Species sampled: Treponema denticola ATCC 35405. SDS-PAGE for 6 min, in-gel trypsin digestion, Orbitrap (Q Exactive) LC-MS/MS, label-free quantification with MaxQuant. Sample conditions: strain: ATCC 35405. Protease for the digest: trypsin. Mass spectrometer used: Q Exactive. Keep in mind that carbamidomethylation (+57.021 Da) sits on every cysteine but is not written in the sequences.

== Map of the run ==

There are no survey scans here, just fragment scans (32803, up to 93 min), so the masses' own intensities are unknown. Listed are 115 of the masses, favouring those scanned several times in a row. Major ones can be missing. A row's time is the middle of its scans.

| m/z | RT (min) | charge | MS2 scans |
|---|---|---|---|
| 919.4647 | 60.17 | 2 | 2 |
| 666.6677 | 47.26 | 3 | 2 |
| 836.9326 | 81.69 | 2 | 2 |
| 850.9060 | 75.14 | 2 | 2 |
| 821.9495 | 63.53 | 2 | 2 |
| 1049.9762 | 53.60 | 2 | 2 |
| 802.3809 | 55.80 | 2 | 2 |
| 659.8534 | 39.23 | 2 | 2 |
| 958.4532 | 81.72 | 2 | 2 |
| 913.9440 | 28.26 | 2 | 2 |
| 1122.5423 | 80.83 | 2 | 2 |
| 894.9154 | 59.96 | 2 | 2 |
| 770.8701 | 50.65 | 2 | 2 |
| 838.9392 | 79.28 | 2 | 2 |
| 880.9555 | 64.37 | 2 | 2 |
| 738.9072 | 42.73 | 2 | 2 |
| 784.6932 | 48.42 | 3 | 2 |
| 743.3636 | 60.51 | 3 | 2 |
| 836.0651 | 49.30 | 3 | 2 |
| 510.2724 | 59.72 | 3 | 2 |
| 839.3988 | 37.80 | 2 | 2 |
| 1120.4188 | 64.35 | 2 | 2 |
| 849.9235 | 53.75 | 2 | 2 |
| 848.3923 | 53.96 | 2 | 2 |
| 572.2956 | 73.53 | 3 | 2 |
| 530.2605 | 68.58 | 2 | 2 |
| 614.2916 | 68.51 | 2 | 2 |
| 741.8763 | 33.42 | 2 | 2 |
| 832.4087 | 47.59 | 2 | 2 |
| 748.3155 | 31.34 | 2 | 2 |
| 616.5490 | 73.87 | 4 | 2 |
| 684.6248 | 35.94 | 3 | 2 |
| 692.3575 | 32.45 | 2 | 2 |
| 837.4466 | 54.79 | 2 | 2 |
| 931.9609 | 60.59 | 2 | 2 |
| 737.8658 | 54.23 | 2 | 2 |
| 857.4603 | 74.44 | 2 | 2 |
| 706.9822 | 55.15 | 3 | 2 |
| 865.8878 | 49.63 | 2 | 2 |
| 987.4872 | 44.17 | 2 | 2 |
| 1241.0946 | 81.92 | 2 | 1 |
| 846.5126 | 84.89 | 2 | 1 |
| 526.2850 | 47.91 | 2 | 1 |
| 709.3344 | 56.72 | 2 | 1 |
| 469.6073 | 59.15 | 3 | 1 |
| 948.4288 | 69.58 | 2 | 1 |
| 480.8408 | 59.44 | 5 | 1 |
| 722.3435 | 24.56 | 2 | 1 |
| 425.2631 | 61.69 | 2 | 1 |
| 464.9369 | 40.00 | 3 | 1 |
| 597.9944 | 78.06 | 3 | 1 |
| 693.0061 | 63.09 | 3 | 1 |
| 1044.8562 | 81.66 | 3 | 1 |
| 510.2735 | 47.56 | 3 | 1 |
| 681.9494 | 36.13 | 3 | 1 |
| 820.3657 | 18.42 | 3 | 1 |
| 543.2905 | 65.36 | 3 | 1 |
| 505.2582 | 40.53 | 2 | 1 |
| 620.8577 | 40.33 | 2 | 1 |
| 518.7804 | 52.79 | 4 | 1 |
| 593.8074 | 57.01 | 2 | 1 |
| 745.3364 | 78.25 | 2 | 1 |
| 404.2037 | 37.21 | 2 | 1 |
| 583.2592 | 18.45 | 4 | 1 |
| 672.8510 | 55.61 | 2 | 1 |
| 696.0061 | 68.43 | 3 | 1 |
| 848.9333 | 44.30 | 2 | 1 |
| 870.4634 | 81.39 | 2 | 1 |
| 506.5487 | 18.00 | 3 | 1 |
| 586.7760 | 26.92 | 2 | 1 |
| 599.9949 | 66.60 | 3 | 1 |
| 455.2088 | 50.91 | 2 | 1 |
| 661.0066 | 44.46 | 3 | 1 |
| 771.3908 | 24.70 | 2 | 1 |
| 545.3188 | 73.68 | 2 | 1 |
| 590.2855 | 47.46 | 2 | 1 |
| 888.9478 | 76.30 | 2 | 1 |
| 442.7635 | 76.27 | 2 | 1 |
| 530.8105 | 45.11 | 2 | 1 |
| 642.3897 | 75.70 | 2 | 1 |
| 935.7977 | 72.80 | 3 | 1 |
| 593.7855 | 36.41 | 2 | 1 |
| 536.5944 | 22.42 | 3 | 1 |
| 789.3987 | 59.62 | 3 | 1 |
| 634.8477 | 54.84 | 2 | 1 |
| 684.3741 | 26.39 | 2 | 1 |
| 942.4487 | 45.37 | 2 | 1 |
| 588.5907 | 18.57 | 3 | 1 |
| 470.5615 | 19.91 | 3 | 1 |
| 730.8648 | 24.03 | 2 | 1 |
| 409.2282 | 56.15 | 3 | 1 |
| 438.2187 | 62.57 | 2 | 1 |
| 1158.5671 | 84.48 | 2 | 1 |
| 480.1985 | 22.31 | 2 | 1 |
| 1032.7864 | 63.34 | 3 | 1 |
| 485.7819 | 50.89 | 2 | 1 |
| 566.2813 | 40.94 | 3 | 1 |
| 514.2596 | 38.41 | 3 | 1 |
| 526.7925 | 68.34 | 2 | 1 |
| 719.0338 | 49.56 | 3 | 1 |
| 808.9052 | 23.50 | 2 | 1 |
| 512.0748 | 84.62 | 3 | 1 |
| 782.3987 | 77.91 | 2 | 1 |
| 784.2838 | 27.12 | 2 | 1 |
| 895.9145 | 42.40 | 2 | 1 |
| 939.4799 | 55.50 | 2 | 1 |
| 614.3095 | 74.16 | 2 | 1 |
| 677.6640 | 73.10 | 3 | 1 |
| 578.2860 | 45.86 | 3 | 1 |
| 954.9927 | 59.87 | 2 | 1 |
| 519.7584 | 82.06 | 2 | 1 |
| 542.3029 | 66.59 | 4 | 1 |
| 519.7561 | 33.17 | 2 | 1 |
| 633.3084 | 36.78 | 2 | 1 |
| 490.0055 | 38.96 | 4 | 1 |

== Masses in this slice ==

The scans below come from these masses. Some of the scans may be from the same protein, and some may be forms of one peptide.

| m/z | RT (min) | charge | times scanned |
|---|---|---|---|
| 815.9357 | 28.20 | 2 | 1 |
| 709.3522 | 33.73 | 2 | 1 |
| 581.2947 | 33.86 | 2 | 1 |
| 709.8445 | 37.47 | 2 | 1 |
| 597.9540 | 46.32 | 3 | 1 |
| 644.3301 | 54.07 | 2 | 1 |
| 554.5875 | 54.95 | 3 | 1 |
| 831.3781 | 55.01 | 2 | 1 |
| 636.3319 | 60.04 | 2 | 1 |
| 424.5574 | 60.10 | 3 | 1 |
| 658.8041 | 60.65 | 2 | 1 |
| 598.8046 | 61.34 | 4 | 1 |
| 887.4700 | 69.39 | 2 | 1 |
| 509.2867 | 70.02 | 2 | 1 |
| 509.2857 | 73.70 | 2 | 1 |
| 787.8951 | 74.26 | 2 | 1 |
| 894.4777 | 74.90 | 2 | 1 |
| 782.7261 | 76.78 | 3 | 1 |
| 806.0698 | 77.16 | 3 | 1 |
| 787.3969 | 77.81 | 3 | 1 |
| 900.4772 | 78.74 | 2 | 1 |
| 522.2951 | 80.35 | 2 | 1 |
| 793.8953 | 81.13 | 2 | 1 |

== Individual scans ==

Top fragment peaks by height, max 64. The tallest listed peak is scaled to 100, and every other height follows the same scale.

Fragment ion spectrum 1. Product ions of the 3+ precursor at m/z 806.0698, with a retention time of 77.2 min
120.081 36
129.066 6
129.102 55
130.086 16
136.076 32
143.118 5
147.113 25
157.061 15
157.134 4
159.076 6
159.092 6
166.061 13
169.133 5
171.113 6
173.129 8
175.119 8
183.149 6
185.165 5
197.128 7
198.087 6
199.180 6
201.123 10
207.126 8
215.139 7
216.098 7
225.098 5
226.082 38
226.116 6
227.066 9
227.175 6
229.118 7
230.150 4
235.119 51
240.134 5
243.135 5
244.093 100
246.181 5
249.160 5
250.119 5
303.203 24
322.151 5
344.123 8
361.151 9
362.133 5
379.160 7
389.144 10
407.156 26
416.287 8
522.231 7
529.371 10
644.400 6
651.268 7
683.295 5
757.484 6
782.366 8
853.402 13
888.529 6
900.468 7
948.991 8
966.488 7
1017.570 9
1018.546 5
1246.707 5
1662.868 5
Assigned peaks: 147.113 y1+ +K | 246.181 y2+ +V | 303.203 y3+ +G | 416.287 y4+ +I | 529.371 y5+ +L | 644.400 y6+ +D | 757.484 y7+ +L | 888.529 y8+ +M | 1017.570 y9+ +E | 1246.707 y11+ +TK | 1662.868 y15+ | 900.468 y16++ +H | 948.991 y17++ +P | 244.093 b2+ +[+42.0106]-SN | 407.156 b3+ +Y | 129.102 y1-H2O+ | 130.086 y1-NH3+ | 226.082 b2-H2O+ | 227.066 b2-NH3+ | 389.144 b3-H2O+ | 216.098 a2+ | 379.160 a3+ | 143.118 internal IG-CO | 159.076 internal SA | 171.113 internal IG | 199.180 internal LI-CO | 201.123 internal LD-CO | 207.126 internal PH-CO | 225.098 internal HS | 227.175 internal LI | 229.118 internal LD | 230.150 internal TK | 235.119 internal PH | 322.151 internal PHS | 522.231 internal PHSAE | 136.076 immonium Y
Candidates, best first:
1) [+42.0106]-SNYIPHSAEETKEMLDLIGVK, 0.90
Protein: Glycine cleavage system P protein, subunit 1 (gcvP1, Q73M84)

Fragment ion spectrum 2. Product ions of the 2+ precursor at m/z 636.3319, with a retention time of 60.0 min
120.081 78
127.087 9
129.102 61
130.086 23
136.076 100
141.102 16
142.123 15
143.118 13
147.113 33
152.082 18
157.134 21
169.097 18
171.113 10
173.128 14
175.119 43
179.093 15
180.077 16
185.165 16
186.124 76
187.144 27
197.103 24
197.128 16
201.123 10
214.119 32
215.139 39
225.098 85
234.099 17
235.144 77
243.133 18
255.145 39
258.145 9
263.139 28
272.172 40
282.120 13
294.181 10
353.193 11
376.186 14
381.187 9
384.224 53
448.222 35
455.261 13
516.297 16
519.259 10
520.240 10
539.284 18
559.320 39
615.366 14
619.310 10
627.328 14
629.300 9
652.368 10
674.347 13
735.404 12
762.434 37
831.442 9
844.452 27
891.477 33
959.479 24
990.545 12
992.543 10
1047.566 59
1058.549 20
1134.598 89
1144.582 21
Assigned peaks: 175.119 y1+ +R | 272.172 y2+ +P | 516.297 y4+ +MI | 615.366 y5+ +V | 762.434 y6+ +F | 891.477 y7+ +E | 990.545 y8+ +V | 1047.566 y9+ +G | 1134.598 y10+ +S | 225.098 b2+ +HS | 282.120 b3+ +G | 381.187 b4+ +V | 255.145 y2-NH3+ | 197.103 a2+ | 353.193 a4+ | 627.328 p-H2O++ | 376.186 internal VEF | 120.081 immonium F
Candidates, best first:
1) HSGVEFVMIPR, 0.99
Protein: Glycine cleavage system P protein, subunit 1 (gcvP1, Q73M84)

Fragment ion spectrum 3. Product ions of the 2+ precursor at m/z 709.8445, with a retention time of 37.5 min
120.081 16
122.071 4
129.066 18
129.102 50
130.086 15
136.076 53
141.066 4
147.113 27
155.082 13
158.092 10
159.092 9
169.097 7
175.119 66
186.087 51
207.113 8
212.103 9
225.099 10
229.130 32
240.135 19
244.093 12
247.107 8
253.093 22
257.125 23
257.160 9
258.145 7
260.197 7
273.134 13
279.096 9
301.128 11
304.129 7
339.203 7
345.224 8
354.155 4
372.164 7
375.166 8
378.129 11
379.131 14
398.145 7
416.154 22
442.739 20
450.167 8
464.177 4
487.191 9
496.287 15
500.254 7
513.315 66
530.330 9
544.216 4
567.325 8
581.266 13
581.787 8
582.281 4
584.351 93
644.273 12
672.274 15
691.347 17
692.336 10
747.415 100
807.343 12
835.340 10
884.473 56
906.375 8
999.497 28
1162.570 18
Assigned peaks: 175.119 y1+ +R | 345.224 y3+ +AV | 513.315 y5+ +PA | 584.351 y6+ +A | 747.415 y7+ +Y | 884.473 y8+ +H | 442.739 y8++ | 999.497 y9+ +N[+0.9840] | 500.254 y9++ | 1162.570 y10+ +Y | 581.787 y10++ | 129.066 b2+ +GA | 186.087 b3+ +G | 257.125 b4+ +A | 672.274 b7+ +YN[+0.9840]H | 835.340 b8+ +Y | 906.375 b9+ +A | 257.160 y2-NH3+ | 496.287 y5-NH3+ | 567.325 y6-NH3+ | 158.092 a3+ | 229.130 a4+ | 807.343 a8+ | 169.097 internal AP | 225.099 internal N[+0.9840]H-CO | 240.135 internal APA | 253.093 internal N[+0.9840]H | 273.134 internal HY-CO | 279.096 internal YN[+0.9840] | 301.128 internal HY | 339.203 internal PAAV | 372.164 internal HYA | 416.154 internal YN[+0.9840]H | 487.191 internal AYN[+0.9840]H | 136.076 immonium Y
Candidates, best first:
1) GAGAYN[+0.9840]HYAPAAVR, 0.99
Protein: Glycine cleavage system P protein, subunit 1 (gcvP1, Q73M84)

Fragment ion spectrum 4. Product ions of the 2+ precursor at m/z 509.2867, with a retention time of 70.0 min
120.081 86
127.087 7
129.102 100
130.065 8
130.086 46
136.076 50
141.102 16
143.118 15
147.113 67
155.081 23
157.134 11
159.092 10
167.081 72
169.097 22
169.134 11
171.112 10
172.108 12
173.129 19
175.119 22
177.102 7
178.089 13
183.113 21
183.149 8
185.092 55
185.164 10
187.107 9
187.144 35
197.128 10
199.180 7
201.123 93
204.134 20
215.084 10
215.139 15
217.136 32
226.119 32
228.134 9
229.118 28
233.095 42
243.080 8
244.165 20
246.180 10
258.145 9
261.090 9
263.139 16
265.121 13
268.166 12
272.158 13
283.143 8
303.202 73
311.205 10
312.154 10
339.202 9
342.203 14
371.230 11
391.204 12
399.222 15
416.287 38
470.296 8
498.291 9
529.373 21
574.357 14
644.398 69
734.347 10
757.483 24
Relative to scan 1, this peptide measures about 1398.63 Da lighter. Recurring here: scan 1's y1+, y2+, y3+, y4+, y5+, y6+ and y7+.
Assigned peaks: 147.113 y1+ +K | 246.180 y2+ +V | 303.202 y3+ +G | 416.287 y4+ +I | 529.373 y5+ +L | 644.398 y6+ +D | 757.483 y7+ +L | 261.090 b2+ +EM | 129.102 y1-H2O+ | 130.086 y1-NH3+ | 243.080 b2-H2O+ | 233.095 a2+ | 342.203 internal LDL | 399.222 internal DLIG
Candidates, best first:
1) EMLDLIGVK, 0.99
Protein: Glycine cleavage system P protein, subunit 1 (gcvP1, Q73M84)

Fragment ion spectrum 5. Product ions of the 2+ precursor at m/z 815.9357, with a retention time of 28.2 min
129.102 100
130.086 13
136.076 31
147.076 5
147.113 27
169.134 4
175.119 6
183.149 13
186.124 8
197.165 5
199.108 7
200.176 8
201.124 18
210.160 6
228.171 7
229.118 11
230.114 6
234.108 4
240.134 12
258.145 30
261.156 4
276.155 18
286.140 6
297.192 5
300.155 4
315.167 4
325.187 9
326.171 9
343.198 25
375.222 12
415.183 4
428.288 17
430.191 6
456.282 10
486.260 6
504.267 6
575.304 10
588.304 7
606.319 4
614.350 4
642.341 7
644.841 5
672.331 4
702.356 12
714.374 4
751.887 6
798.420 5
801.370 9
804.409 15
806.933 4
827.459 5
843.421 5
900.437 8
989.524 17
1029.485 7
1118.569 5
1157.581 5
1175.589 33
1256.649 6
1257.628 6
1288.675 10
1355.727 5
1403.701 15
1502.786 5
Assigned peaks: 147.113 y1+ +K | 276.155 y2+ +E | 375.222 y3+ +V | 504.267 y4+ +E | 575.304 y5+ +A | 804.409 y7+ +TQ | 989.524 y9+ +GK | 1118.569 y10+ +E | 1175.589 y11+ +G | 588.304 y11++ | 1288.675 y12+ +I | 644.841 y12++ | 1403.701 y13+ +D | 702.356 y13++ | 751.887 y14++ +V | 228.171 b2+ +KV | 343.198 b3+ +D | 456.282 b4+ +I | 642.341 b6+ +GE | 827.459 b8+ +GK | 1256.649 b12+ | 1355.727 b13+ +V | 129.102 y1-H2O+ | 130.086 y1-NH3+ | 258.145 y2-H2O+ | 486.260 y4-H2O+ | 1157.581 y11-H2O+ | 210.160 b2-H2O+ | 325.187 b3-H2O+ | 326.171 b3-NH3+ | 200.176 a2+ | 428.288 a4+ | 614.350 a6+ | 806.933 p-H2O++ | 186.124 internal GK | 201.124 internal DI-CO | 229.118 internal DI | 230.114 internal TQ | 286.140 internal DIG | 300.155 internal IGE | 315.167 internal EGK | 415.183 internal DIGE | 430.191 internal TQAE
Candidates, best first:
1) KVDIGEGKTQAEVEK, 0.99
Protein: Glycine cleavage system P protein, subunit 1 (gcvP1, Q73M84)

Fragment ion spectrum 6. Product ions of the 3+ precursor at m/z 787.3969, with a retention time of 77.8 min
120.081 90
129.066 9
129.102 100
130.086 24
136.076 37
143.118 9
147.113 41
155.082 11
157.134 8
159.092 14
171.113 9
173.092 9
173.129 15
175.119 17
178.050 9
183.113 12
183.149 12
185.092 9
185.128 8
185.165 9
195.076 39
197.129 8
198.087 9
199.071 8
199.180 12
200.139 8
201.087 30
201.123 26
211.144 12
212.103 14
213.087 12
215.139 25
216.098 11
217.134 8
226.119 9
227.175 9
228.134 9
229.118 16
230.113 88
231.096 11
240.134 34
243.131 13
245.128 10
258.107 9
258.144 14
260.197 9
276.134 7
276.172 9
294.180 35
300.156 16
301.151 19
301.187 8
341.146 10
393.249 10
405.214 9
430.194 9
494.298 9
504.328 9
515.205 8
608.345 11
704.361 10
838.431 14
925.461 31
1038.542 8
Assigned peaks: 147.113 y1+ +K | 294.180 y2+ +F | 393.249 y3+ +V | 197.129 y3++ | 494.298 y4+ +T | 608.345 y5+ +N | 838.431 y7+ +SE[+14.0157] | 925.461 y8+ +S | 1038.542 y9+ +L | 230.113 b2+ +TQ | 301.151 b3+ +A | 430.194 b4+ +E | 129.102 y1-H2O+ | 130.086 y1-NH3+ | 276.172 y2-H2O+ | 212.103 b2-H2O+ | 213.087 b2-NH3+ | 300.156 internal AEV | 405.214 internal EKF | 120.081 immonium F
Candidates, best first:
1) TQAEVEKFFQNLSSE[+14.0157]NTVFK, 0.85
2) other, 0.15
Protein: Glycine cleavage system P protein, subunit 1 (gcvP1, Q73M84)

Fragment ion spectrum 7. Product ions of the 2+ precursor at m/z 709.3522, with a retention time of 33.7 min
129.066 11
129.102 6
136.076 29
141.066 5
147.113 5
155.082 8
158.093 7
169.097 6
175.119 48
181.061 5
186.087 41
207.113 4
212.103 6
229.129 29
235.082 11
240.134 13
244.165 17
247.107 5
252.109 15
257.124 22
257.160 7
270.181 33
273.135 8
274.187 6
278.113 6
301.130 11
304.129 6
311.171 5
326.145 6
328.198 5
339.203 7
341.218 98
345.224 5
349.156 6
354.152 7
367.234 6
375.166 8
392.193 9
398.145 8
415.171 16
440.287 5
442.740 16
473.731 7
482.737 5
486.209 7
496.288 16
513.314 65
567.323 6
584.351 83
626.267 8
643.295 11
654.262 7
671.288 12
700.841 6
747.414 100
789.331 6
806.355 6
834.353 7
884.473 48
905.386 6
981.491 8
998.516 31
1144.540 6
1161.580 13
Relative to scan 3, the neutral mass is about 0.98 Da lighter. Recurring here: that scan's b4+, y1+, y3+, y5+, y6+, y7+, y8+ and y8++. Shifted by that mass: that scan's b7+ to 671.288, b8+ to 834.353, b9+ to 905.386, y9+ to 998.516, y10+ to 1161.580.
Assigned peaks: 175.119 y1+ +R | 274.187 y2+ +V | 345.224 y3+ +A | 513.314 y5+ +PA | 584.351 y6+ +A | 747.414 y7+ +Y | 884.473 y8+ +H | 442.740 y8++ | 998.516 y9+ +N | 1161.580 y10+ +Y | 129.066 b2+ +GA | 186.087 b3+ +G | 257.124 b4+ +A | 671.288 b7+ +YNH | 834.353 b8+ +Y | 905.386 b9+ +A | 257.160 y2-NH3+ | 328.198 y3-NH3+ | 496.288 y5-NH3+ | 567.323 y6-NH3+ | 981.491 y9-NH3+ | 654.262 b7-NH3+ | 158.093 a3+ | 229.129 a4+ | 643.295 a7+ | 806.355 a8+ | 700.841 p-NH3++ | 169.097 internal AP | 240.134 internal APA | 252.109 internal NH | 273.135 internal HY-CO | 278.113 internal YN | 301.130 internal HY | 311.171 internal APAA | 339.203 internal PAAV | 415.171 internal YNH | 486.209 internal AYNH | 136.076 immonium Y
Candidates, best first:
1) GAGAYNHYAPAAVR, 0.99
Protein: Glycine cleavage system P protein, subunit 1 (gcvP1, Q73M84)

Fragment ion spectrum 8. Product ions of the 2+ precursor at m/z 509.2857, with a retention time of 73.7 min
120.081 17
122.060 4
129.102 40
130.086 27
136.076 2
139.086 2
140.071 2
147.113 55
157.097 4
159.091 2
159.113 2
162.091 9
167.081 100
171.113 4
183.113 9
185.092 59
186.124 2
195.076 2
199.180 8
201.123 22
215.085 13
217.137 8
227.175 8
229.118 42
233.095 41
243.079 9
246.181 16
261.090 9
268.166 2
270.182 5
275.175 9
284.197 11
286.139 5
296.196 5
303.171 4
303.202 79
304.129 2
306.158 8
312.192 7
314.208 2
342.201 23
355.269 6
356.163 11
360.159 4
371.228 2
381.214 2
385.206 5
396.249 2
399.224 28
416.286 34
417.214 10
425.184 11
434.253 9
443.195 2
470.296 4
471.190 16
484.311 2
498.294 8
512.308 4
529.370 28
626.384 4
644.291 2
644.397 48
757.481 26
Same precursor as scan 4, but 4 min later. Recurring here: scan 4's b2+, y1+, y2+, y3+, y4+, y5+, y6+ and y7+.
Assigned peaks: 147.113 y1+ +K | 246.181 y2+ +V | 303.202 y3+ +G | 416.286 y4+ +I | 529.370 y5+ +L | 644.397 y6+ +D | 757.481 y7+ +L | 261.090 b2+ +EM | 129.102 y1-H2O+ | 130.086 y1-NH3+ | 626.384 y6-H2O+ | 243.079 b2-H2O+ | 356.163 b3-H2O+ | 471.190 b4-H2O+ | 233.095 a2+ | 157.097 internal GV | 171.113 internal IG | 199.180 internal LI-CO | 201.123 internal LD-CO | 227.175 internal LI | 229.118 internal LD | 270.182 internal IGV | 284.197 internal LIG | 342.201 internal LDL | 360.159 internal MLD | 399.224 internal DLIG
Candidates, best first:
1) EMLDLIGVK, 0.99
Protein: Glycine cleavage system P protein, subunit 1 (gcvP1, Q73M84)

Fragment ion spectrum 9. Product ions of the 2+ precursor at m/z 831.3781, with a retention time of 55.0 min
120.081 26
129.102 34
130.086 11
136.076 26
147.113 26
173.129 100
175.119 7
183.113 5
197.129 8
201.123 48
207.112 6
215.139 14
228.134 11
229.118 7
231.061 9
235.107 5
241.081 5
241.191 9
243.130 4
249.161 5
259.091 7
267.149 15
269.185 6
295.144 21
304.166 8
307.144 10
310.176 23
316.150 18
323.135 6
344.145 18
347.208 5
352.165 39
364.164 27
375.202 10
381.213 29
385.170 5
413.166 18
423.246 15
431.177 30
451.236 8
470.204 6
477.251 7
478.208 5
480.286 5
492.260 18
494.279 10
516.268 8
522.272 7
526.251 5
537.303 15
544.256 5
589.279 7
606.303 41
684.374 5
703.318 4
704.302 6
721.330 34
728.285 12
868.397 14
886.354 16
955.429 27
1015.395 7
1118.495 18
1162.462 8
Assigned peaks: 147.113 y1+ +K | 307.144 y2+ +C | 364.164 y3+ +G | 492.260 y4+ +K | 606.303 y5+ +N | 721.330 y6+ +D | 868.397 y7+ +F | 955.429 y8+ +S | 1118.495 y9+ +Y | 201.123 b2+ +SI | 316.150 b3+ +D | 431.177 b4+ +D | 129.102 y1-H2O+ | 130.086 y1-NH3+ | 589.279 y5-NH3+ | 703.318 y6-H2O+ | 704.302 y6-NH3+ | 183.113 b2-H2O+ | 413.166 b4-H2O+ | 526.251 b5-H2O+ | 173.129 a2+ | 207.112 internal SF-CO | 229.118 internal ID | 231.061 internal DD | 235.107 internal SF | 344.145 internal IDD | 120.081 immonium F | 136.076 immonium Y
Candidates, best first:
1) SIDDLYSFDNKGCK, 0.99
Protein: Glycine cleavage system P protein, subunit 1 (gcvP1, Q73M84)

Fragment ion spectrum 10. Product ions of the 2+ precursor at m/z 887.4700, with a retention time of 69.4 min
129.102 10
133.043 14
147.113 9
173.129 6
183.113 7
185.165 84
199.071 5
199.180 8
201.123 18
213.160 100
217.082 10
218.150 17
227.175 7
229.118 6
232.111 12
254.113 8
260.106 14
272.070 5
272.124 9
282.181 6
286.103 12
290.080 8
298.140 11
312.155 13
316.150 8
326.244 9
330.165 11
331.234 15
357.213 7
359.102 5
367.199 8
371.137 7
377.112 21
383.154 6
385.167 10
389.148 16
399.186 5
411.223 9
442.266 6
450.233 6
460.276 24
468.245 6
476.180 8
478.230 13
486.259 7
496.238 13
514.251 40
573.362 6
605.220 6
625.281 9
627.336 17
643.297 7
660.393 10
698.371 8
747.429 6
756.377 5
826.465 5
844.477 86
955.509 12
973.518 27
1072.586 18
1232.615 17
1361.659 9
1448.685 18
Assigned peaks: 147.113 y1+ +K | 218.150 y2+ +A | 331.234 y3+ +I | 460.276 y4+ +E | 573.362 y5+ +I | 660.393 y6+ +S | 747.429 y7+ +S | 844.477 y8+ +P | 973.518 y9+ +E | 1072.586 y10+ +V | 1232.615 y11+ +C | 1361.659 y12+ +E | 1448.685 y13+ +S | 213.160 b2+ +VL | 326.244 b3+ +I | 129.102 y1-H2O+ | 201.123 y2-NH3+ | 442.266 y4-H2O+ | 826.465 y8-H2O+ | 955.509 y9-H2O+ | 185.165 a2+ | 199.071 internal SE-H2O | 199.180 internal LI-CO | 217.082 internal SE | 227.175 internal LI | 229.118 internal VE | 232.111 internal CV-CO | 254.113 internal PSS-H2O | 260.106 internal CV | 272.070 internal EC-H2O | 272.124 internal PSS | 290.080 internal EC | 312.155 internal ISE-H2O | 330.165 internal ISE | 359.102 internal SEC-H2O | 371.137 internal ECV-H2O | 377.112 internal SEC | 389.148 internal ECV | 476.180 internal SECV | 514.251 internal PSSIE | 627.336 internal PSSIEI | 133.043 immonium C(cam)
Candidates, best first:
1) VLISECVEPSSIEIAK, 0.99
Protein: Glycine cleavage system P protein, subunit 1 (gcvP1, Q73M84)

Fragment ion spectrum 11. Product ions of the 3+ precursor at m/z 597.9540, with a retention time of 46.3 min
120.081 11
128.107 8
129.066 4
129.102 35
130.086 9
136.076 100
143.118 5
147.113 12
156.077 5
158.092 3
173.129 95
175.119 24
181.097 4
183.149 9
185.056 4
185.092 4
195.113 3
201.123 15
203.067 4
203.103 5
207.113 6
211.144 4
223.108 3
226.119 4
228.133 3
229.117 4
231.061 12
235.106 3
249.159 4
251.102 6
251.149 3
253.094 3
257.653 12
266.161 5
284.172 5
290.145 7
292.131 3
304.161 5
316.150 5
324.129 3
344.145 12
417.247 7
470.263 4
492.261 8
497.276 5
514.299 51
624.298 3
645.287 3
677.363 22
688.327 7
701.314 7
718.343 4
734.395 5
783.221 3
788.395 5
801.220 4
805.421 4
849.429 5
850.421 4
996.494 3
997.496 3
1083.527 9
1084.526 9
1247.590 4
Assigned peaks: 147.113 y1+ +K | 492.261 y4+ +GCK | 734.395 y6+ +NK | 849.429 y7+ +D | 996.494 y8+ +F | 1083.527 y9+ +S | 201.123 b2+ +SI | 316.150 b3+ +D | 129.102 y1-H2O+ | 130.086 y1-NH3+ | 173.129 a2+ | 203.067 internal DD-CO | 207.113 internal SF-CO | 223.108 internal YS-CO | 229.117 internal ID | 231.061 internal DD | 235.106 internal SF | 251.102 internal YS | 344.145 internal IDD | 120.081 immonium F | 136.076 immonium Y | 997.496 y8+ M+1 | 1084.526 y9+ M+1
Candidates, best first:
1) SIDDLYSFDNKGCKK at M+2, 0.98
Protein: Glycine cleavage system P protein, subunit 1 (gcvP1, Q73M84)

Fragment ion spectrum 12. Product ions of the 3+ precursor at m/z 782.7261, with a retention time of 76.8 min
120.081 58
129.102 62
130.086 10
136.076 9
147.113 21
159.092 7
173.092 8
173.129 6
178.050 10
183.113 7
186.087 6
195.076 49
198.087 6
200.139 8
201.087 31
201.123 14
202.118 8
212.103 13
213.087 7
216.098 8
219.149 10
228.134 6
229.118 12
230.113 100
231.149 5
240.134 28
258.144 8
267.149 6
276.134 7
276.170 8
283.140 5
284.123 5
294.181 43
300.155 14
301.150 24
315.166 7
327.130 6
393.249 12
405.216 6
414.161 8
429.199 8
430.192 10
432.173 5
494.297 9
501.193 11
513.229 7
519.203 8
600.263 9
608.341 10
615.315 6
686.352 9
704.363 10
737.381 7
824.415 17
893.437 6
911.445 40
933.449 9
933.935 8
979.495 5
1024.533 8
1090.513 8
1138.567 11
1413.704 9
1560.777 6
Against scan 6, the neutral mass is about 14.01 Da lighter. Recurring here: that scan's b2+, b3+, b4+, y1+, y2+, y3+, y4+ and y5+. Moved by the same mass: scan 6's y7+ to 824.415, y8+ to 911.445, y9+ to 1024.533.
Assigned peaks: 147.113 y1+ +K | 294.181 y2+ +F | 393.249 y3+ +V | 494.297 y4+ +T | 608.341 y5+ +N | 737.381 y6+ +E | 824.415 y7+ +S | 911.445 y8+ +S | 1024.533 y9+ +L | 1138.567 y10+ +N | 1413.704 y12+ +FQ | 1560.777 y13+ +F | 230.113 b2+ +TQ | 301.150 b3+ +A | 430.192 b4+ +E | 129.102 y1-H2O+ | 130.086 y1-NH3+ | 276.170 y2-H2O+ | 893.437 y8-H2O+ | 212.103 b2-H2O+ | 213.087 b2-NH3+ | 283.140 b3-H2O+ | 284.123 b3-NH3+ | 202.118 a2+ | 173.092 internal AE-CO | 173.129 internal LS-CO | 183.113 internal LS-H2O | 198.087 internal NT-H2O | 200.139 internal NL-CO | 201.087 internal AE | 201.123 internal LS | 216.098 internal NT | 228.134 internal NL | 229.118 internal EV | 240.134 internal EK-H2O | 258.144 internal EK | 276.134 internal FQ | 300.155 internal AEV | 315.166 internal NLS | 405.216 internal EKF | 429.199 internal AEVE | 432.173 internal SENT | 120.081 immonium F
Candidates, best first:
1) TQAEVEKFFQNLSSENTVFK, 0.99
Protein: Glycine cleavage system P protein, subunit 1 (gcvP1, Q73M84)

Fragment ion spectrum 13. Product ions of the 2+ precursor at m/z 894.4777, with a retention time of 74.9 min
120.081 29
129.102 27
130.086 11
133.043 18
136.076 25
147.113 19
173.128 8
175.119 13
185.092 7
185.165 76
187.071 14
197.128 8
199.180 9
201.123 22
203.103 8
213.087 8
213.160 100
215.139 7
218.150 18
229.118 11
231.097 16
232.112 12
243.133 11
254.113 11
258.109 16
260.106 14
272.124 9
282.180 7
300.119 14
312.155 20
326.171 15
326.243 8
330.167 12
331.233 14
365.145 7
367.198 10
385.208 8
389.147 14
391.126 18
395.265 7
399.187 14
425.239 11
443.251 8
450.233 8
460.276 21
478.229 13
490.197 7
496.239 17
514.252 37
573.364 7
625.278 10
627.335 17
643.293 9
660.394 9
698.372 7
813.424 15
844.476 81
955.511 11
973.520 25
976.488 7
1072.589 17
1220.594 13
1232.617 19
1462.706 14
Relative to scan 10, the neutral mass is about 14.02 Da heavier. Shared peaks include that scan's y3+, y4+, y5+, y6+, y8+, y9+, y10+ and y11+. Moved by the same mass: scan 10's y13+ to 1462.706.
Assigned peaks: 147.113 y1+ +K | 218.150 y2+ +A | 331.233 y3+ +I | 460.276 y4+ +E | 573.364 y5+ +I | 660.394 y6+ +S | 844.476 y8+ +PS | 973.520 y9+ +E | 1072.589 y10+ +V | 1232.617 y11+ +C | 1462.706 y13+ +SE[+14.0157] | 213.160 b2+ +VL | 326.243 b3+ +I | 129.102 y1-H2O+ | 130.086 y1-NH3+ | 201.123 y2-NH3+ | 443.251 y4-NH3+ | 955.511 y9-H2O+ | 395.265 b4-H2O+ | 185.165 a2+ | 185.092 internal PS | 203.103 internal SE[+14.0157]-CO | 213.087 internal SE[+14.0157]-H2O | 215.139 internal IE-CO | 229.118 internal VE | 231.097 internal SE[+14.0157] | 232.112 internal CV-CO | 243.133 internal IE | 254.113 internal PSS-H2O | 260.106 internal CV | 272.124 internal PSS | 312.155 internal SIE-H2O | 326.171 internal VEP | 330.167 internal SIE | 385.208 internal PSSI | 389.147 internal CVE | 391.126 internal SE[+14.0157]C | 490.197 internal SE[+14.0157]CV | 514.252 internal PSSIE | 627.335 internal PSSIEI | 133.043 immonium C(cam)
Candidates, best first:
1) VLISE[+14.0157]CVEPSSIEIAK, 0.90
Protein: Glycine cleavage system P protein, subunit 1 (gcvP1, Q73M84)

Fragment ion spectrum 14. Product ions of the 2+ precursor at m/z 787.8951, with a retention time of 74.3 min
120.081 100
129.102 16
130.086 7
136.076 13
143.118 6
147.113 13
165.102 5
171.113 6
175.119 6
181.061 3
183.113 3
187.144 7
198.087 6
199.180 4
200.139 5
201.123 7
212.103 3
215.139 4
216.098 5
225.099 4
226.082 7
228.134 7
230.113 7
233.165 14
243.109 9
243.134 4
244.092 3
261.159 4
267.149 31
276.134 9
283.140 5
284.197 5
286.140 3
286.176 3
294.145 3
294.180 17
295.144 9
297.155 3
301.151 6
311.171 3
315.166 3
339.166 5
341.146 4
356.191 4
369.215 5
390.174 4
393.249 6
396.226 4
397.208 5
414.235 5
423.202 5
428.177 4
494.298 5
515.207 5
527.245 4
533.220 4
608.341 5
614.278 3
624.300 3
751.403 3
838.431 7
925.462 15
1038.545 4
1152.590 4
Compared with scan 6, the neutral mass is about 785.39 Da lighter. The peaks in common include scan 6's y1+, y2+, y3+, y4+, y5+, y7+, y8+ and y9+.
Assigned peaks: 147.113 y1+ +K | 294.180 y2+ +F | 393.249 y3+ +V | 494.298 y4+ +T | 608.341 y5+ +N | 751.403 y6+ +E[+14.0157] | 838.431 y7+ +S | 925.462 y8+ +S | 1038.545 y9+ +L | 1152.590 y10+ +N | 295.144 b2+ +FF | 423.202 b3+ +Q | 129.102 y1-H2O+ | 130.086 y1-NH3+ | 267.149 a2+ | 183.113 internal LS-H2O | 198.087 internal NT-H2O | 200.139 internal NL-CO | 201.123 internal LS | 216.098 internal NT | 228.134 internal NL | 243.109 internal QN | 276.134 internal FQ | 297.155 internal NLS-H2O | 315.166 internal NLS | 356.191 internal QNL | 390.174 internal FQN | 120.081 immonium F
Candidates, best first:
1) FFQNLSSE[+14.0157]NTVFK, 0.90
Protein: Glycine cleavage system P protein, subunit 1 (gcvP1, Q73M84)

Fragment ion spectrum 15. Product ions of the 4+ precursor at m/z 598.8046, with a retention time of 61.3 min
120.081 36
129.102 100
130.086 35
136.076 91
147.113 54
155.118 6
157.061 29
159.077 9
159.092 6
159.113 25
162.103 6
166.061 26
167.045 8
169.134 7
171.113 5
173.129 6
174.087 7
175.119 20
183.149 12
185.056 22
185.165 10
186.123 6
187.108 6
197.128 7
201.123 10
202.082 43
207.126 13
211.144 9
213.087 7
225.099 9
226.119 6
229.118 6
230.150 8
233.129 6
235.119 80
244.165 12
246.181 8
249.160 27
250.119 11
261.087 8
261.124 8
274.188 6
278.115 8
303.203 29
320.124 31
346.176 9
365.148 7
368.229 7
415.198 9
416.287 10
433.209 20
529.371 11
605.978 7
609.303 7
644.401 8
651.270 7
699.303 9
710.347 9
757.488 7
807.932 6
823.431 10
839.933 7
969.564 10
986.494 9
Assigned peaks: 147.113 y1+ +K | 246.181 y2+ +V | 303.203 y3+ +G | 416.287 y4+ +I | 529.371 y5+ +L | 644.401 y6+ +D | 757.488 y7+ +L | 839.933 y15++ | 605.978 y16+++ +H | 202.082 b2+ +SN | 365.148 b3+ +Y | 129.102 y1-H2O+ | 130.086 y1-NH3+ | 969.564 y9-CH4SO+ | 807.932 y15-CH4SO++ | 185.056 b2-NH3+ | 174.087 a2+ | 651.270 internal PHSAEE | 136.076 immonium Y
Candidates, best first:
1) SNYIPHSAEETKEM[+15.9949]LDLIGVK at M+2, 0.99
Protein: Glycine cleavage system P protein, subunit 1 (gcvP1, Q73M84)

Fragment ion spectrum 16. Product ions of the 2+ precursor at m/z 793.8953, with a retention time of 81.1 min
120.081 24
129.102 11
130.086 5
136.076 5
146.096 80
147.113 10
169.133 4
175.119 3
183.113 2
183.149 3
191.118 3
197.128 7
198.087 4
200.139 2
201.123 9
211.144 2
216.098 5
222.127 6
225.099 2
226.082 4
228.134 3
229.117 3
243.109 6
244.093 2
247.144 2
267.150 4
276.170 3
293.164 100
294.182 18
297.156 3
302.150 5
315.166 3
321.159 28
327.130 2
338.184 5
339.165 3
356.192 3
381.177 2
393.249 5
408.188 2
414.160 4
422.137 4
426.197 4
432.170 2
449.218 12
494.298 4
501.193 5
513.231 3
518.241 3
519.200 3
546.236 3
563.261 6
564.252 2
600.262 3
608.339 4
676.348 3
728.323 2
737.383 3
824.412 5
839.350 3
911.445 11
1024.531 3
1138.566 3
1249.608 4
Relative to scan 14, this peptide measures about 12.00 Da heavier. Recurring here: that scan's y1+, y2+, y3+, y4+ and y5+.
Assigned peaks: 147.113 y1+ +K | 294.182 y2+ +F | 393.249 y3+ +V | 494.298 y4+ +T | 608.339 y5+ +N | 737.383 y6+ +E | 824.412 y7+ +S | 911.445 y8+ +S | 1024.531 y9+ +L | 1138.566 y10+ +N | 321.159 b2+ +[+26.0157]-FF | 449.218 b3+ +Q | 563.261 b4+ +N | 676.348 b5+ +L | 129.102 y1-H2O+ | 130.086 y1-NH3+ | 276.170 y2-H2O+ | 1249.608 y11-NH3+ | 546.236 b4-NH3+ | 146.096 a1+ | 293.164 a2+ | 183.113 internal LS-H2O | 198.087 internal NT-H2O | 200.139 internal NL-CO | 201.123 internal LS | 216.098 internal NT | 226.082 internal EN-H2O | 228.134 internal NL | 243.109 internal QN | 244.093 internal EN | 247.144 internal VF | 297.156 internal NLS-H2O | 315.166 internal NLS | 356.192 internal QNL | 432.170 internal SENT | 120.081 immonium F
Candidates, best first:
1) [+26.0157]-FFQNLSSENTVFK, 0.85
2) other, 0.15
Protein: Glycine cleavage system P protein, subunit 1 (gcvP1, Q73M84)

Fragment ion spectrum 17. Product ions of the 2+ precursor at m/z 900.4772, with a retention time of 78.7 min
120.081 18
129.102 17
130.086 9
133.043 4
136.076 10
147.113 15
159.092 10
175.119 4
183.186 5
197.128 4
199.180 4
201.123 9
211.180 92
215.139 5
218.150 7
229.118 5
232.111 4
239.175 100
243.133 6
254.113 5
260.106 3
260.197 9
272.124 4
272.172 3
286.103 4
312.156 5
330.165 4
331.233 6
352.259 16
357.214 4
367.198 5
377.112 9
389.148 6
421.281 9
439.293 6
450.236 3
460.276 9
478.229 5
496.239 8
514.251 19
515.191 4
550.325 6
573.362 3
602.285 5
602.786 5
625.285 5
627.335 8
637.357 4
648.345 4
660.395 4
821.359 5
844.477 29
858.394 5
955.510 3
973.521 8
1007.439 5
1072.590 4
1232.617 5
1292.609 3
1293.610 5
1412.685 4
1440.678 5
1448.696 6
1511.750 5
Relative to scan 10, this peptide measures about 26.01 Da heavier. Recurring here: that scan's y4+, y5+, y6+, y8+, y9+, y10+, y11+ and y13+. Moved by the same mass: that scan's b2+ to 239.175, b3+ to 352.259.
Assigned peaks: 147.113 y1+ +K | 218.150 y2+ +A | 331.233 y3+ +I | 460.276 y4+ +E | 573.362 y5+ +I | 660.395 y6+ +S | 844.477 y8+ +PS | 973.521 y9+ +E | 1072.590 y10+ +V | 1232.617 y11+ +C | 1448.696 y13+ +SE | 239.175 b2+ +[+26.0157]-VL | 352.259 b3+ +I | 439.293 b4+ +S | 129.102 y1-H2O+ | 130.086 y1-NH3+ | 201.123 y2-NH3+ | 955.510 y9-H2O+ | 421.281 b4-H2O+ | 550.325 b5-H2O+ | 211.180 a2+ | 215.139 internal IE-CO | 229.118 internal VE | 232.111 internal CV-CO | 243.133 internal IE | 254.113 internal PSS-H2O | 260.106 internal CV | 272.124 internal PSS | 312.156 internal ISE-H2O | 330.165 internal ISE | 377.112 internal SEC | 389.148 internal ECV | 514.251 internal PSSIE | 627.335 internal PSSIEI | 133.043 immonium C(cam)
Candidates, best first:
1) [+26.0157]-VLISECVEPSSIEIAK, 0.85
2) other, 0.15
Protein: Glycine cleavage system P protein, subunit 1 (gcvP1, Q73M84)

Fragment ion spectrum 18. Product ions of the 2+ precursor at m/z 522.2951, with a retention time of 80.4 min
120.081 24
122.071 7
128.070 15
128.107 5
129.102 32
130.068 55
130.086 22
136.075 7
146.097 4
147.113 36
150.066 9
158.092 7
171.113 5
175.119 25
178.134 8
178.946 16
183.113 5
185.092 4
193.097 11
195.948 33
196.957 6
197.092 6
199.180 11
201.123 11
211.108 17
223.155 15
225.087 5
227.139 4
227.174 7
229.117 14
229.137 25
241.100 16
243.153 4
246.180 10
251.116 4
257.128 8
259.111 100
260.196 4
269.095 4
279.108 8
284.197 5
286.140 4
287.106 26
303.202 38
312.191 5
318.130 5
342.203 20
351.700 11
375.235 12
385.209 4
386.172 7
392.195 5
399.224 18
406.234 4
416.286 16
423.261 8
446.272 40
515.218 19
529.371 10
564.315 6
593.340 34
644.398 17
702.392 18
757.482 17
Compared with scan 4, this peptide measures about 26.02 Da heavier. Shared peaks include scan 4's y1+, y2+, y3+, y4+, y5+, y6+ and y7+. Moved by the same mass: that scan's b2+ to 287.106.
Assigned peaks: 147.113 y1+ +K | 246.180 y2+ +V | 303.202 y3+ +G | 416.286 y4+ +I | 529.371 y5+ +L | 644.398 y6+ +D | 757.482 y7+ +L | 287.106 b2+ +[+26.0157]-EM | 515.218 b4+ +LD | 129.102 y1-H2O+ | 130.086 y1-NH3+ | 269.095 b2-H2O+ | 128.070 a1+ | 259.111 a2+ | 284.197 internal LIG | 342.203 internal LDL | 399.224 internal DLIG
Candidates, best first:
1) [+26.0157]-EMLDLIGVK, 0.90
Protein: Glycine cleavage system P protein, subunit 1 (gcvP1, Q73M84)

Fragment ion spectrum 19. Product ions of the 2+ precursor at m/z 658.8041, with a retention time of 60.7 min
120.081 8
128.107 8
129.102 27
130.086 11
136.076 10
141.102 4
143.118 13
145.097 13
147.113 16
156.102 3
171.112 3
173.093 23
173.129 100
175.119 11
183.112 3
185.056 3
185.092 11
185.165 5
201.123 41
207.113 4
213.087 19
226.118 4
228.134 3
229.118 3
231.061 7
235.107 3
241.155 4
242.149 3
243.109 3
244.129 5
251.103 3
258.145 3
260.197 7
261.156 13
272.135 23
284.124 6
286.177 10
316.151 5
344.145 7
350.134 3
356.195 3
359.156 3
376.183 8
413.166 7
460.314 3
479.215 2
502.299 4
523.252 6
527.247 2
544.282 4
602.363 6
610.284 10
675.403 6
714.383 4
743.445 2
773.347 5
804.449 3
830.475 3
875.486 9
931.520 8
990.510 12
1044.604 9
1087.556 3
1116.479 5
Against scan 9, the neutral mass is about 345.15 Da lighter. Recurring here: that scan's b2+, b3+ and y1+. Moved by the same mass: that scan's y5+ to 261.156 (y2+ here), y6+ to 376.183 (y3+ here), y7+ to 523.252 (y4+ here), y8+ to 610.284 (y5+ here), y9+ to 773.347 (y6+ here).
Assigned peaks: 147.113 y1+ +K | 261.156 y2+ +N | 376.183 y3+ +D | 523.252 y4+ +F | 610.284 y5+ +S | 773.347 y6+ +Y | 1116.479 y9+ +DDL | 201.123 b2+ +SI | 316.151 b3+ +D | 129.102 y1-H2O+ | 130.086 y1-NH3+ | 244.129 y2-NH3+ | 359.156 y3-NH3+ | 183.112 b2-H2O+ | 413.166 b4-H2O+ | 173.129 a2+ | 207.113 internal SF-CO | 231.061 internal DD | 235.107 internal SF | 251.103 internal YS | 344.145 internal IDD | 350.134 internal SFD | 479.215 internal DLYS | 120.081 immonium F | 136.076 immonium Y
Candidates, best first:
1) SIDDLYSFDNK, 0.99
Protein: Glycine cleavage system P protein, subunit 1 (gcvP1, Q73M84)
Likely co-fragmented peptide: DIPDAETNSLLK (2+), giving 229.118 b2+ | 260.197 y2+ | 460.314 y4+ | 675.403 y6+ | 804.449 y7+ | 875.486 y8+ | 990.510 y9+

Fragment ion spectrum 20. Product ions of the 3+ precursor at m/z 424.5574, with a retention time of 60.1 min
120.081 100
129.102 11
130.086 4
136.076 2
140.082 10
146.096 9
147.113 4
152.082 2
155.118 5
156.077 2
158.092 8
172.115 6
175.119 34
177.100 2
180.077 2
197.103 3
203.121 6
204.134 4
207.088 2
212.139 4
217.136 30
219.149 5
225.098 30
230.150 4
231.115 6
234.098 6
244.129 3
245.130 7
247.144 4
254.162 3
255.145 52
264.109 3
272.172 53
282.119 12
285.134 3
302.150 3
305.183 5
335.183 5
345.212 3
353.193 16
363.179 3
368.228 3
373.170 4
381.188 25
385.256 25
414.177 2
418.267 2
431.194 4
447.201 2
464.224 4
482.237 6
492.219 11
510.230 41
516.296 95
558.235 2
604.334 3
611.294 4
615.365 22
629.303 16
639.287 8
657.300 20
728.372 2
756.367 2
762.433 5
The same neutral mass as scan 2, at another charge and at about the same time. Shared peaks include that scan's b2+, b3+, b4+, y1+, y2+, y4+, y5+ and y6+.
Assigned peaks: 175.119 y1+ +R | 272.172 y2+ +P | 385.256 y3+ +I | 516.296 y4+ +M | 615.365 y5+ +V | 762.433 y6+ +F | 225.098 b2+ +HS | 282.119 b3+ +G | 381.188 b4+ +V | 510.230 b5+ +E | 657.300 b6+ +F | 756.367 b7+ +V | 158.092 y1-NH3+ | 254.162 y2-H2O+ | 255.145 y2-NH3+ | 368.228 y3-NH3+ | 207.088 b2-H2O+ | 264.109 b3-H2O+ | 363.179 b4-H2O+ | 492.219 b5-H2O+ | 639.287 b6-H2O+ | 197.103 a2+ | 353.193 a4+ | 482.237 a5+ | 629.303 a6+ | 728.372 a7+ | 203.121 internal VM-CO | 217.136 internal MI-CO | 219.149 internal FV-CO | 231.115 internal VM | 244.129 internal SGV | 245.130 internal MI | 247.144 internal FV | 373.170 internal SGVE | 120.081 immonium F
Candidates, best first:
1) HSGVEFVMIPR, 0.99
Protein: Glycine cleavage system P protein, subunit 1 (gcvP1, Q73M84)

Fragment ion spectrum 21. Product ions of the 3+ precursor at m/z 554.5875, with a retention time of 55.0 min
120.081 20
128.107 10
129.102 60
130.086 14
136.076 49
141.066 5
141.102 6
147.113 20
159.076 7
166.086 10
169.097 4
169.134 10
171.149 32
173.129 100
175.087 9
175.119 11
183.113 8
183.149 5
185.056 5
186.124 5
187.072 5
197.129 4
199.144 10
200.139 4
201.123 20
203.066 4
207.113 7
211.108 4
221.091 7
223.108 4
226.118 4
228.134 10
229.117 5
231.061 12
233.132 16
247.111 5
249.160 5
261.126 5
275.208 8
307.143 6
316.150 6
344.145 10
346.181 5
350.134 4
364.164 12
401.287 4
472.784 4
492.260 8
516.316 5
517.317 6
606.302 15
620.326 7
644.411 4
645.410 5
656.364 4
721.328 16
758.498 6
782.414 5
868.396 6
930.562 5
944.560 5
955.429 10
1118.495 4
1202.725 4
Same neutral mass as scan 9, at another charge and at about the same time. The peaks in common include that scan's y2+, y3+, y4+, y5+, y6+, y7+, y8+ and y9+.
Assigned peaks: 147.113 y1+ +K | 307.143 y2+ +C | 364.164 y3+ +G | 492.260 y4+ +K | 606.302 y5+ +N | 721.328 y6+ +D | 868.396 y7+ +F | 955.429 y8+ +S | 1118.495 y9+ +Y | 201.123 b2+ +SI | 316.150 b3+ +D | 129.102 y1-H2O+ | 130.086 y1-NH3+ | 183.113 b2-H2O+ | 173.129 a2+ | 186.124 internal KG | 203.066 internal DD-CO | 229.117 internal ID | 231.061 internal DD | 344.145 internal IDD | 120.081 immonium F | 136.076 immonium Y
Candidates, best first:
1) SIDDLYSFDNKGCK, 0.99
Protein: Glycine cleavage system P protein, subunit 1 (gcvP1, Q73M84)
Likely co-fragmented peptide: YGELKDILR (2+), giving 175.119 y1+ | 221.091 b2+ | 350.134 b3+ | 401.287 y3+ | 516.316 y4+ | 644.411 y5+

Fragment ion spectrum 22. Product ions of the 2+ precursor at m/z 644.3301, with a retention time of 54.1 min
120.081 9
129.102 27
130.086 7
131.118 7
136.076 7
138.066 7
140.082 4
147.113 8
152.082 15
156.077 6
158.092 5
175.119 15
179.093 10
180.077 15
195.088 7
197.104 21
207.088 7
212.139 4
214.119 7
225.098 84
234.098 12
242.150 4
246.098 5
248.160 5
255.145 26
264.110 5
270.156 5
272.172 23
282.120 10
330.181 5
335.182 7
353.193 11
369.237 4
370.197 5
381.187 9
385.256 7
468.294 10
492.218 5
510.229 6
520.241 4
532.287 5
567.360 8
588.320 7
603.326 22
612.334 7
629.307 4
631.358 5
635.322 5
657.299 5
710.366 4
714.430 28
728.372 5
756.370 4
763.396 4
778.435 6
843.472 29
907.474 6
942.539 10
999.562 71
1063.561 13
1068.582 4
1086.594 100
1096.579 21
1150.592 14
Compared with scan 20, the neutral mass is about 16.00 Da heavier. Shared peaks include scan 20's b3+, b4+, b5+, b6+, b7+, y1+, y2+ and y3+. Shifted by that mass: that scan's y4+ to 532.287, y5+ to 631.358, y6+ to 778.435.
Assigned peaks: 175.119 y1+ +R | 272.172 y2+ +P | 385.256 y3+ +I | 532.287 y4+ +M[+15.9949] | 631.358 y5+ +V | 778.435 y6+ +F | 907.474 y7+ +E | 1063.561 y9+ +GV | 1150.592 y10+ +S | 225.098 b2+ +HS | 282.120 b3+ +G | 381.187 b4+ +V | 510.229 b5+ +E | 657.299 b6+ +F | 756.370 b7+ +V | 158.092 y1-NH3+ | 255.145 y2-NH3+ | 468.294 y4-CH4SO+ | 567.360 y5-CH4SO+ | 714.430 y6-CH4SO+ | 843.472 y7-CH4SO+ | 942.539 y8-CH4SO+ | 999.562 y9-CH4SO+ | 1086.594 y10-CH4SO+ | 207.088 b2-H2O+ | 264.110 b3-H2O+ | 492.218 b5-H2O+ | 197.104 a2+ | 353.193 a4+ | 629.307 a6+ | 728.372 a7+ | 612.334 p-CH4SO++ | 635.322 p-H2O++ | 120.081 immonium F
Candidates, best first:
1) HSGVEFVM[+15.9949]IPR, 0.99
Protein: Glycine cleavage system P protein, subunit 1 (gcvP1, Q73M84)

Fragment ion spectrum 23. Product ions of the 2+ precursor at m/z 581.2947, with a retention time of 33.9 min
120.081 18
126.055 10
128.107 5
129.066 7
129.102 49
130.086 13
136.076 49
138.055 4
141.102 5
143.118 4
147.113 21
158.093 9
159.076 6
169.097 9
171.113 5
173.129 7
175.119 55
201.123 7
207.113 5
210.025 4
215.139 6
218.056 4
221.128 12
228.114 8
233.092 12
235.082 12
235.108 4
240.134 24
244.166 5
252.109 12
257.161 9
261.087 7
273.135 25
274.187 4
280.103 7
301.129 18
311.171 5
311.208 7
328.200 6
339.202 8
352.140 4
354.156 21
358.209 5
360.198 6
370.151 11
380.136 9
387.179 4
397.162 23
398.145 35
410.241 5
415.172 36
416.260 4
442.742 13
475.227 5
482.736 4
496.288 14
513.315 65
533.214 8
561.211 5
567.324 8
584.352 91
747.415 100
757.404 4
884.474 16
Against scan 7, this peptide measures about 256.12 Da lighter. Shared peaks include that scan's y1+, y2+, y5+, y6+, y7+, y8+ and y8++. Moved by the same mass: that scan's b7+ to 415.172 (b3+ here).
Assigned peaks: 175.119 y1+ +R | 274.187 y2+ +V | 416.260 y4+ +AA | 513.315 y5+ +P | 257.161 y5++ | 584.352 y6+ +A | 747.415 y7+ +Y | 884.474 y8+ +H | 442.742 y8++ | 415.172 b3+ +YNH | 158.093 y1-NH3+ | 328.200 y3-NH3+ | 496.288 y5-NH3+ | 567.324 y6-NH3+ | 261.087 b2-NH3+ | 397.162 b3-H2O+ | 398.145 b3-NH3+ | 561.211 b4-NH3+ | 387.179 a3+ | 141.102 internal AP-CO | 143.118 internal AV-CO | 169.097 internal AP | 171.113 internal AV | 207.113 internal YA-CO | 235.108 internal YA | 240.134 internal APA | 252.109 internal NH | 273.135 internal HY-CO | 301.129 internal HY | 311.171 internal APAA | 339.202 internal PAAV | 136.076 immonium Y
Candidates, best first:
1) YNHYAPAAVR, 0.99
Protein: Glycine cleavage system P protein, subunit 1 (gcvP1, Q73M84)

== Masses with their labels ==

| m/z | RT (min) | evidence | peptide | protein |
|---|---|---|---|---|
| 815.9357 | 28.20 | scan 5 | KVDIGEGKTQAEVEK | gcvP1 |
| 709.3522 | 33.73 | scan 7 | GAGAYNHYAPAAVR | gcvP1 |
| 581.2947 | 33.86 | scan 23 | YNHYAPAAVR | gcvP1 |
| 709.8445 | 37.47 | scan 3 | GAGAYN[+0.9840]HYAPAAVR | gcvP1 |
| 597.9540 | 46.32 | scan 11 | SIDDLYSFDNKGCKK at M+2 | gcvP1 |
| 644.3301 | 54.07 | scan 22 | HSGVEFVM[+15.9949]IPR | gcvP1 |
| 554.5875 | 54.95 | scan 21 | SIDDLYSFDNKGCK | gcvP1 |
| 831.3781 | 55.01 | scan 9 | SIDDLYSFDNKGCK | gcvP1 |
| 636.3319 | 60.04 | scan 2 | HSGVEFVMIPR | gcvP1 |
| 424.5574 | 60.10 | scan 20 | HSGVEFVMIPR | gcvP1 |
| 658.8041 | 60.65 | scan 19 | SIDDLYSFDNK | gcvP1 |
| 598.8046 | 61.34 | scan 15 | SNYIPHSAEETKEM[+15.9949]LDLIGVK at M+2 | gcvP1 |
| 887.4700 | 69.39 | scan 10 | VLISECVEPSSIEIAK | gcvP1 |
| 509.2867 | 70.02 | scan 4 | EMLDLIGVK | gcvP1 |
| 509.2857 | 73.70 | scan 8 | EMLDLIGVK | gcvP1 |
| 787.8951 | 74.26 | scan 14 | FFQNLSSE[+14.0157]NTVFK | gcvP1 |
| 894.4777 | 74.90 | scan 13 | VLISE[+14.0157]CVEPSSIEIAK | gcvP1 |
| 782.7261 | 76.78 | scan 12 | TQAEVEKFFQNLSSENTVFK | gcvP1 |
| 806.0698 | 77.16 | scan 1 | [+42.0106]-SNYIPHSAEETKEMLDLIGVK | gcvP1 |
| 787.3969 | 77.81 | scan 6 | TQAEVEKFFQNLSSE[+14.0157]NTVFK | gcvP1 |
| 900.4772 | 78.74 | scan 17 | [+26.0157]-VLISECVEPSSIEIAK | gcvP1 |
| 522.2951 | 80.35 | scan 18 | [+26.0157]-EMLDLIGVK | gcvP1 |
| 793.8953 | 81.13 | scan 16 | [+26.0157]-FFQNLSSENTVFK | gcvP1 |

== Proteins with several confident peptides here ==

- Scans 1, 2, 3, 4, 5, 6, 7, 8, 9, 10, 11, 12, 13, 14, 15, 16, 17, 18, 19, 20, 21, 22 and 23: 12 peptides of Glycine cleavage system P protein, subunit 1 (gcvP1, Q73M84). These scans cover residues 2-64, 69-82, 151-166 and 171-181 of its 434 residues.